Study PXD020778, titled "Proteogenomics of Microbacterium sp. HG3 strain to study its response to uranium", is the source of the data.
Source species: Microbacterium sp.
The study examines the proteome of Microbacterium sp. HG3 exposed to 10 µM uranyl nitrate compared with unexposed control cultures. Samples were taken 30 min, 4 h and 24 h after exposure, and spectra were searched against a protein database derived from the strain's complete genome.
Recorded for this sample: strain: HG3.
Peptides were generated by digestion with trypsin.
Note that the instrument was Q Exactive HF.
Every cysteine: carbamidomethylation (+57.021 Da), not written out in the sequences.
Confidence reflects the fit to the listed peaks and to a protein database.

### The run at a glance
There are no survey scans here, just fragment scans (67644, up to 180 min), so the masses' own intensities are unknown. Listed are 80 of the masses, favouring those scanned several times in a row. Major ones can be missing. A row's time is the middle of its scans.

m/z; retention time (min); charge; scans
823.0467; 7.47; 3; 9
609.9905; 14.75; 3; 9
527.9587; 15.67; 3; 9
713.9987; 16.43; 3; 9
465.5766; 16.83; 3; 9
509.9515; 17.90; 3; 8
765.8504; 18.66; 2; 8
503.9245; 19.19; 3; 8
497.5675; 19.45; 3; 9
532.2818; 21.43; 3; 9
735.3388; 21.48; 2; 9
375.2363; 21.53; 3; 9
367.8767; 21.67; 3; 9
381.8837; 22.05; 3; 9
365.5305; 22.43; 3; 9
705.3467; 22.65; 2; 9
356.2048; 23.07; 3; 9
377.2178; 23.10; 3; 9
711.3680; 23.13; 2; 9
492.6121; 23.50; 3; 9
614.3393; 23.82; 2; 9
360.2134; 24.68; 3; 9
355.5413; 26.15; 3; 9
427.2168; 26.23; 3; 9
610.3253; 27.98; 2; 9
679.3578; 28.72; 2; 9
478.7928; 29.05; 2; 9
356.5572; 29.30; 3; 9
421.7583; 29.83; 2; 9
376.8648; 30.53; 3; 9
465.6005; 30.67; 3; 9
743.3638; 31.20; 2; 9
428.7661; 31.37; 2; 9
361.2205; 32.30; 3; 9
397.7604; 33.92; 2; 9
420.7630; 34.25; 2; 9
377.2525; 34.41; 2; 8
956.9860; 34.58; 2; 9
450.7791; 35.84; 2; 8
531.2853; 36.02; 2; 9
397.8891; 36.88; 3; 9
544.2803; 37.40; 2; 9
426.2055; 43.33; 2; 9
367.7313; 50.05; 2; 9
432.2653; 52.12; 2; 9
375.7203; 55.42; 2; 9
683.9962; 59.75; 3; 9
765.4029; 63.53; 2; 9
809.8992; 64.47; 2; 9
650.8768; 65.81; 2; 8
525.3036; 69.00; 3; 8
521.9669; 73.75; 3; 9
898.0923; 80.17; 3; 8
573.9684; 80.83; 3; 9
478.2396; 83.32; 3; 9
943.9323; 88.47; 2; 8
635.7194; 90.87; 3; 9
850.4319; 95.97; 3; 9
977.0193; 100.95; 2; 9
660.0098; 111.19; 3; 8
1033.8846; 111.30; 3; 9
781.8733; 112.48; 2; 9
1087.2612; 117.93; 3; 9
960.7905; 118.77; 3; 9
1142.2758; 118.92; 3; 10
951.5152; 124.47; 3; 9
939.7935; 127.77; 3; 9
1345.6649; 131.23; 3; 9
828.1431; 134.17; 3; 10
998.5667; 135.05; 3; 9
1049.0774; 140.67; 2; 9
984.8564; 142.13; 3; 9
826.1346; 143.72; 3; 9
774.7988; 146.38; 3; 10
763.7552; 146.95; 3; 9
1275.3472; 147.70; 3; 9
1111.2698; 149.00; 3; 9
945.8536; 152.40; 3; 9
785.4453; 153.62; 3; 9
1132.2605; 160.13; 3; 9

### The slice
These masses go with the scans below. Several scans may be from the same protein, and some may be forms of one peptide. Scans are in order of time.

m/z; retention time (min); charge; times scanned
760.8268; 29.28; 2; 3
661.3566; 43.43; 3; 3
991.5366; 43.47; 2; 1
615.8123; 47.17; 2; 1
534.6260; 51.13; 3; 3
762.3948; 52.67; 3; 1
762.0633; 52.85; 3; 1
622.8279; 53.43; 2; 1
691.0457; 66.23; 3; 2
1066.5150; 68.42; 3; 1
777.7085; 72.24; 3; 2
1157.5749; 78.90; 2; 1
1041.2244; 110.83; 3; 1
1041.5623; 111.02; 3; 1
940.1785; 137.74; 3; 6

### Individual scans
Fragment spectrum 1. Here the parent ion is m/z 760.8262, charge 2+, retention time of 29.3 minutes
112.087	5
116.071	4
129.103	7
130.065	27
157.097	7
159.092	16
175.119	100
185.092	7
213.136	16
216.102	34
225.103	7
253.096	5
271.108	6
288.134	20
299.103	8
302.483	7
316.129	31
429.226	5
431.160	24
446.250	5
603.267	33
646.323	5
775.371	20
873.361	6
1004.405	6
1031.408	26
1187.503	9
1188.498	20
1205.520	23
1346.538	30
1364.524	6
Best hit: WEPSMDEAERDR
Probability: 90%
What each peak is: immonium R-17 = 112.09; internal PS-28 = 157.10; immonium W = 159.09; y1 = 175.12; internal PS = 185.09; a2 = 288.13; b2 = 316.13; y3-17 = 429.23; internal PSMD = 431.16; y3 = 446.25; y10^2 = 603.27; y5 = 646.32; y6 = 775.37; y7-17 = 873.36; y8-17 = 1004.41; y10-18 = 1187.50; y10-17 = 1188.50; y10 = 1205.52; b11 = 1346.54

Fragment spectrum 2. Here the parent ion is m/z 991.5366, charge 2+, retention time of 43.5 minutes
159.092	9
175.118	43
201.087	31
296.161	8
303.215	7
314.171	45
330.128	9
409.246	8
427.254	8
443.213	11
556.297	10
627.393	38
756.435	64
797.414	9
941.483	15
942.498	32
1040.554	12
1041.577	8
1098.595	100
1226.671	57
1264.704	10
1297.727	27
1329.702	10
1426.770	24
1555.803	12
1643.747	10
Best hit: EALLEEAKGVADEPNIKR
Probability: 99%
What each peak is: y1 = 175.12; b2 = 201.09; b3-18 = 296.16; y2 = 303.22; b3 = 314.17; internal EEA = 330.13; b4-18 = 409.25; b4 = 427.25; internal LEEA = 443.21; b5 = 556.30; y5 = 627.39; y6 = 756.44; b9 = 941.48; y8 = 942.50; b10 = 1040.55; y9 = 1041.58; y10 = 1098.60; y11 = 1226.67; y12 = 1297.73; y13 = 1426.77; y14 = 1555.80

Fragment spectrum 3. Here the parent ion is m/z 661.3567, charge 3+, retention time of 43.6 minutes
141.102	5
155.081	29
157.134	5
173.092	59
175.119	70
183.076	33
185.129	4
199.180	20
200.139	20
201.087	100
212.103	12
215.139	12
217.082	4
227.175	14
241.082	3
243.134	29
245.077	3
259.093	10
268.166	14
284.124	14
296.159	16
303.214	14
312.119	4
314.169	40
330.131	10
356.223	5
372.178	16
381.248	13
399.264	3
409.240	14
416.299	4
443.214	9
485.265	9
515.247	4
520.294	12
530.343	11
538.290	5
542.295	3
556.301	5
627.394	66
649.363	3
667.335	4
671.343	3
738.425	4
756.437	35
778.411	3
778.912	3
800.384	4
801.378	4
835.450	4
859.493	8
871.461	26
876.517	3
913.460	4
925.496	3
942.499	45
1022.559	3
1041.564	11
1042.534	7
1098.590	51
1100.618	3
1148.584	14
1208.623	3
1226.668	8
Same neutral mass as scan 2, at another charge and at about the same time. Recurring here: scan 2's y1, y2, y5, y6, y8, y9, y10 and y11.
Best hit: EALLEEAKGVADEPNIKR
Probability: 99%
What each peak is: internal AL-28 = 157.13; a2 = 173.09; y1 = 175.12; b2-18 = 183.08; internal AL = 185.13; internal LL-28 = 199.18; y3-17^2 = 200.14; b2 = 201.09; internal PN = 212.10; internal LE-28 = 215.14; internal DE-28 = 217.08; internal LL = 227.18; internal EE-18 = 241.08; internal LE = 243.13; internal DE = 245.08; internal EE = 259.09; b3-18 = 296.16; y2 = 303.21; internal EEA-18 = 312.12; b3 = 314.17; internal EEA = 330.13; internal LEE = 372.18; y3-17 = 399.26; b4-18 = 409.24; y3 = 416.30; internal LEEA = 443.21; y4 = 530.34; b5-18 = 538.29; b5 = 556.30; y5 = 627.39; y12^2 = 649.36; b6-18 = 667.34; y6-18 = 738.43; y6 = 756.44; y14^2 = 778.41; y14^2 13C = 778.91; y7 = 871.46; y8 = 942.50; b10-18 = 1022.56; y9 = 1041.56; y10 = 1098.59; b12-18 = 1208.62; y11 = 1226.67

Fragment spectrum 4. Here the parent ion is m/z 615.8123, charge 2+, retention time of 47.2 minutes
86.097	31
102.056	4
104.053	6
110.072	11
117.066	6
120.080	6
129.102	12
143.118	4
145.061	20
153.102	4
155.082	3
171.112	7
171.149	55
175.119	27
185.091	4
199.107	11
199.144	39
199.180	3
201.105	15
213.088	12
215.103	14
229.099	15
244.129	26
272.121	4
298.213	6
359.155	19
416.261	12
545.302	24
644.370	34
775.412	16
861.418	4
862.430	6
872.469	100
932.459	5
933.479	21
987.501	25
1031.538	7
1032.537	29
Best hit: SGVDPMVEAAVR
Probability: 99%
What each peak is: immonium E = 102.06; immonium M = 104.05; a2 = 117.07; internal AV-28 = 143.12; b2 = 145.06; internal AV = 171.11; y1 = 175.12; internal DP-28 = 185.09; internal PM-28 = 201.11; internal DP = 213.09; internal VD = 215.10; internal PM = 229.10; b3 = 244.13; b4 = 359.16; y4 = 416.26; y5 = 545.30; y6 = 644.37; y7 = 775.41; y8 = 872.47; y9 = 987.50

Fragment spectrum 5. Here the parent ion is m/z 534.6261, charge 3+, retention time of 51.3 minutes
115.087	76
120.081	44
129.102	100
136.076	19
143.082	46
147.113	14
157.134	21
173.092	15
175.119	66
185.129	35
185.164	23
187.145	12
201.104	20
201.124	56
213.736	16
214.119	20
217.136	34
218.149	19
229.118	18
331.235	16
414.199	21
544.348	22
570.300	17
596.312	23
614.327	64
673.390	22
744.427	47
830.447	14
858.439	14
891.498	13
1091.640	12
Best hit: LRDAGTPFAEAAAIAK
Probability: 99%
What each peak is: immonium F = 120.08; y1-18 = 129.10; y1 = 147.11; y2-17 = 201.12; internal AAA = 214.12; y2 = 218.15; y3 = 331.24; y6 = 544.35; b6-18 = 596.31; b6 = 614.33; y7 = 673.39; y8 = 744.43; b8 = 858.44; y9 = 891.50

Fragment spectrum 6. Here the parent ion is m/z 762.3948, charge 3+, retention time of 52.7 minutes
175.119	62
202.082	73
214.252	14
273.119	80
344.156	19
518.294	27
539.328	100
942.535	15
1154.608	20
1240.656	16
Best hit: SNAAFHETGGTLRPLVDTIER as its M+1 isotope
Probability: 90%
What each peak is: y1 = 175.12; b2 = 202.08; b3 = 273.12; b4 = 344.16; y4 = 518.29; y8 = 942.54

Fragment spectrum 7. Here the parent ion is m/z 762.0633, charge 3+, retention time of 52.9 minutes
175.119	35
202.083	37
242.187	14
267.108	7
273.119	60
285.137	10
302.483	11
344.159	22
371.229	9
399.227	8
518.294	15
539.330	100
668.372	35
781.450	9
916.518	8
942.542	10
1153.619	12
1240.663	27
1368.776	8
Best hit: SNAAFHETGGTLRPLVDTIER
Probability: 90%
What each peak is: y1 = 175.12; b2 = 202.08; internal HE = 267.11; b3 = 273.12; internal FH = 285.14; b4 = 344.16; y3-18 = 399.23; y4 = 518.29; y8 = 942.54
Probably mixed in: LKELGEFVKSPSSTIEPPVAR, charge 3, m/z 762.09; its peaks: b2 = 242.19; b3 = 371.23; y5 = 539.33; y6 = 668.37; b8 = 916.52; y11 = 1153.62; y12 = 1240.66

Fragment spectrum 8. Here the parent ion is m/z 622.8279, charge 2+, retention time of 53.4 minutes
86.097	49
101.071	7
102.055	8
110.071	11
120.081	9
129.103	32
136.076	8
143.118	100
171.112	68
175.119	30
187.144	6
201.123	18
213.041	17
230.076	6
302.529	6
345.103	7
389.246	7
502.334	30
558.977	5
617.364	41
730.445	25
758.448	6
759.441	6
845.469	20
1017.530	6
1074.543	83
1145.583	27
Best hit: VAGGDDIDLTIR
Probability: 99%
What each peak is: immonium L/I = 86.10; a2 = 143.12; b2 = 171.11; y1 = 175.12; internal GGD = 230.08; internal GGDD = 345.10; y3 = 389.25; y4 = 502.33; y5 = 617.36; y6 = 730.45; y7 = 845.47; y9 = 1017.53; y10 = 1074.54; y11 = 1145.58

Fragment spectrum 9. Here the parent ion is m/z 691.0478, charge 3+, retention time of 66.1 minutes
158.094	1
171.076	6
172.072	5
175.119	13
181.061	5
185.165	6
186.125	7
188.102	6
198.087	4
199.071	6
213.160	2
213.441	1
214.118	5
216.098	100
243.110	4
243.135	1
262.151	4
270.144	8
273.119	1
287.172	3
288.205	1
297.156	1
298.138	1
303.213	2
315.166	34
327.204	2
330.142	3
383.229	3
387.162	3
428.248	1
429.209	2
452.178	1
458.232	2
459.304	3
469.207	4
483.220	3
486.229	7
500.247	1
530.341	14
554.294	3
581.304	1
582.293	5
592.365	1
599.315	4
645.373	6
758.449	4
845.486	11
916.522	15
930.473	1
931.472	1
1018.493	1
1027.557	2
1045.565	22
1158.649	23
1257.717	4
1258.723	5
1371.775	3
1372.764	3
Best hit: TNVLGSQNVIEASIDAGVKR
Probability: 90%
What each peak is: y1-17 = 158.09; y1 = 175.12; internal VL-28 = 185.17; internal NV-28 = 186.13; a2 = 188.10; b2-18 = 198.09; b2-17 = 199.07; internal VL = 213.16; internal NV = 214.12; b2 = 216.10; internal QN = 243.11; internal IE = 243.14; internal GSQ = 273.12; a3 = 287.17; b3-18 = 297.16; b3-17 = 298.14; y2 = 303.21; b3 = 315.17; internal NVL = 327.20; internal SQN = 330.14; internal GSQN = 387.16; b4 = 428.25; internal SQNV = 429.21; y4 = 459.30; y5 = 530.34; b6-18 = 554.29; y6 = 645.37; y7 = 758.45; y8 = 845.49; y9 = 916.52; y10-18 = 1027.56; y10 = 1045.57; y11 = 1158.65; y12 = 1257.72; y12 13C = 1258.72

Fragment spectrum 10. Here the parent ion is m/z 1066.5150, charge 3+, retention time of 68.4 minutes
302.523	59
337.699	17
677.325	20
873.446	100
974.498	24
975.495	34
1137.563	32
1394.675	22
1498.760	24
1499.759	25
Best hit: GANQNGPIKGYEVAVSTDGEAYTPVASGEWK as its M+2 isotope
Probability: 40%
Could also be: GANQN[Deamidated]GPIKGYEVAVSTDGEAYTPVASGEWK as its M+1 isotope (prob. 15%)
Deamidation and a 13C precursor both add about 1 Da.
What each peak is (first sequence): y6 = 677.33; y8 = 873.45; y9 = 974.50; y9 13C = 975.50; y10 = 1137.56; y13 = 1394.68; b15 = 1498.76; b15 13C = 1499.76

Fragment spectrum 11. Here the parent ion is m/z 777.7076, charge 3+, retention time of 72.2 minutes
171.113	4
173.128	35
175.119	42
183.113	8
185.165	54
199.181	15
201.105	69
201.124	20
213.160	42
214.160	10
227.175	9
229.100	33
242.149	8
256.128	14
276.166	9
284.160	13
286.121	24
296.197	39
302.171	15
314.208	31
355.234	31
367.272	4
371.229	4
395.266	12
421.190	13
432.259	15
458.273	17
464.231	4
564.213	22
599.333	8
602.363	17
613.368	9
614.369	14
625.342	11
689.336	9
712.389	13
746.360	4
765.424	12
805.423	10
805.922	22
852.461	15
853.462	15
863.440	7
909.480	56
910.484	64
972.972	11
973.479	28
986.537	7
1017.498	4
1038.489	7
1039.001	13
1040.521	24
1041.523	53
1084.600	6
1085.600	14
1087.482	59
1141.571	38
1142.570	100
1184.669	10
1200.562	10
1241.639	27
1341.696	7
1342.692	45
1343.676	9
Best hit: SAPMGYDWPEGIEERPVLER
Probability: 90%
What each peak is: y1 = 175.12; b3 = 256.13; y10^2 = 599.33; y5 = 613.37; y12^2 = 712.39; y13^2 = 805.42; y16^2 = 972.97; y17^2 = 1038.49
Probably mixed in: LLQLPEDWQQER, charge 2, m/z 777.90; its peaks: b2 = 227.18; b3 = 355.23; y5 = 746.36; y8 = 1087.48; y9 = 1200.56

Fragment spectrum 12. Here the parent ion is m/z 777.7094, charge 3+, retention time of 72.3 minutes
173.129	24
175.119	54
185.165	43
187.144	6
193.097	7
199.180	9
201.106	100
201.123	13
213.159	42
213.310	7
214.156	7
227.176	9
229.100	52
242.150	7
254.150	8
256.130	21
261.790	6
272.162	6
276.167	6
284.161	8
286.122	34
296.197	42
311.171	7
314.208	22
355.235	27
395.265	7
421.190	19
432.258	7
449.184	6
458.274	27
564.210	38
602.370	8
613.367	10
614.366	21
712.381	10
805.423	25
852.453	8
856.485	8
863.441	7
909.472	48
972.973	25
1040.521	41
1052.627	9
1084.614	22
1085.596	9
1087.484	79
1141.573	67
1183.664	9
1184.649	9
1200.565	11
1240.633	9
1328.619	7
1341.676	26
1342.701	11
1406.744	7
The same precursor as scan 11 and at about the same time. Shared peaks include that scan's b3, y1, y5, y12^2, y13^2 and y16^2.
Best hit: SAPMGYDWPEGIEERPVLER
Probability: 90%
What each peak is: y1 = 175.12; b3 = 256.13; y5 = 613.37; y12^2 = 712.38; y13^2 = 805.42; y16^2 = 972.97
Probably mixed in: VATVVVEELGVPVSR, charge 2, m/z 777.45; its peaks: b3 = 272.16; y4 = 458.27; y6 = 614.37; y8 = 856.49; y11 = 1183.66

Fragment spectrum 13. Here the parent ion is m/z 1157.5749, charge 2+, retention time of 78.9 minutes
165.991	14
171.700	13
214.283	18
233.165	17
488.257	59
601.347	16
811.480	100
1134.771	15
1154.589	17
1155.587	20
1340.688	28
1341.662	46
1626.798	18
Best hit: FIQNGQADVWNNDPLLGQQR as its M+1 isotope
Probability: 50%
Could also be: FIQNGQADVWNN[Deamidated]DPLLGQQR (prob. 20%); FIQNGQADVWN[Deamidated]NDPLLGQQR (prob. 15%)
Deamidation and a 13C precursor both add about 1 Da.
What each peak is (first sequence): a2 = 233.17; y4 = 488.26; y5 = 601.35; y7 = 811.48; y10 = 1154.59; y10 13C = 1155.59; y11 = 1340.69

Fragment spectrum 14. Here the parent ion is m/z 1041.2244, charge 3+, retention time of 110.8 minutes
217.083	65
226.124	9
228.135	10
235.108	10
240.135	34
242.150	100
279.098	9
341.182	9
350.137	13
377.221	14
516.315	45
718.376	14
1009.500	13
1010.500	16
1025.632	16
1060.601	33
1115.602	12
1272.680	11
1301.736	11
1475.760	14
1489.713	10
Best hit: GLAYDTSLAGWLLRPSFPDKTLSDLVER as its M+1 isotope
Probability: 60%
What each peak is: internal DT = 217.08; internal AY = 235.11; b3 = 242.15; internal YD = 279.10; internal PDK = 341.18; internal AYD = 350.14; y4 = 516.32; y6 = 718.38; y9 = 1060.60; y11 = 1272.68; y26^2 = 1475.76

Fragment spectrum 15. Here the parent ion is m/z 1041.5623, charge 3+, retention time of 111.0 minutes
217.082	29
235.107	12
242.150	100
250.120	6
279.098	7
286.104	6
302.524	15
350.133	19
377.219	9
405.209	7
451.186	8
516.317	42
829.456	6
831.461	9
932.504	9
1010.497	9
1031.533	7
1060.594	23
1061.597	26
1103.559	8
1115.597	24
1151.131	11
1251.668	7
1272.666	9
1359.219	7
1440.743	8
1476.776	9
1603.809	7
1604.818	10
Best hit: GLAYDTSLAGWLLRPSFPDKTLSDLVER as its M+2 isotope
Probability: 90%
What each peak is: internal DT = 217.08; internal AY = 235.11; b3 = 242.15; internal YD = 279.10; internal AYD = 350.13; a4 = 377.22; b4 = 405.21; y4 = 516.32; y7 = 831.46; y8 = 932.50; y9 = 1060.59; y9 13C = 1061.60; y11 = 1272.67; y14 = 1603.81; y14 13C = 1604.82

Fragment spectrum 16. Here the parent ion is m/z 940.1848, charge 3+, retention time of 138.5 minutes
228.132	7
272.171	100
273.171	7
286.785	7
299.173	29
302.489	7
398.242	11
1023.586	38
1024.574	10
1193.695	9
Best hit: GAVAVITDEAGAVIAESAGLPILVVDDPR
Probability: 60%
What each peak is: b3 = 228.13; y2 = 272.17; b4 = 299.17; b5 = 398.24; y9 = 1023.59; y11 = 1193.70

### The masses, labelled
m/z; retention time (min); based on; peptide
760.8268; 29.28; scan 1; WEPSMDEAERDR
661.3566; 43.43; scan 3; EALLEEAKGVADEPNIKR
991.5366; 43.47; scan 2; EALLEEAKGVADEPNIKR
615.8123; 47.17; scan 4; SGVDPMVEAAVR
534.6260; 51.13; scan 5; LRDAGTPFAEAAAIAK
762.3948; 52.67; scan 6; SNAAFHETGGTLRPLVDTIER as its M+1 isotope
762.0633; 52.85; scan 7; SNAAFHETGGTLRPLVDTIER
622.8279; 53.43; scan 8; VAGGDDIDLTIR
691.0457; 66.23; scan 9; TNVLGSQNVIEASIDAGVKR
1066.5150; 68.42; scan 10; GANQNGPIKGYEVAVSTDGEAYTPVASGEWK as its M+2 isotope (only a guess)
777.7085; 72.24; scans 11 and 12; SAPMGYDWPEGIEERPVLER
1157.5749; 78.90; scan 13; FIQNGQADVWNNDPLLGQQR as its M+1 isotope (uncertain)
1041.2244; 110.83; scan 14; GLAYDTSLAGWLLRPSFPDKTLSDLVER as its M+1 isotope (uncertain)
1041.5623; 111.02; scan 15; GLAYDTSLAGWLLRPSFPDKTLSDLVER as its M+2 isotope
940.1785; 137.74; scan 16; GAVAVITDEAGAVIAESAGLPILVVDDPR (uncertain)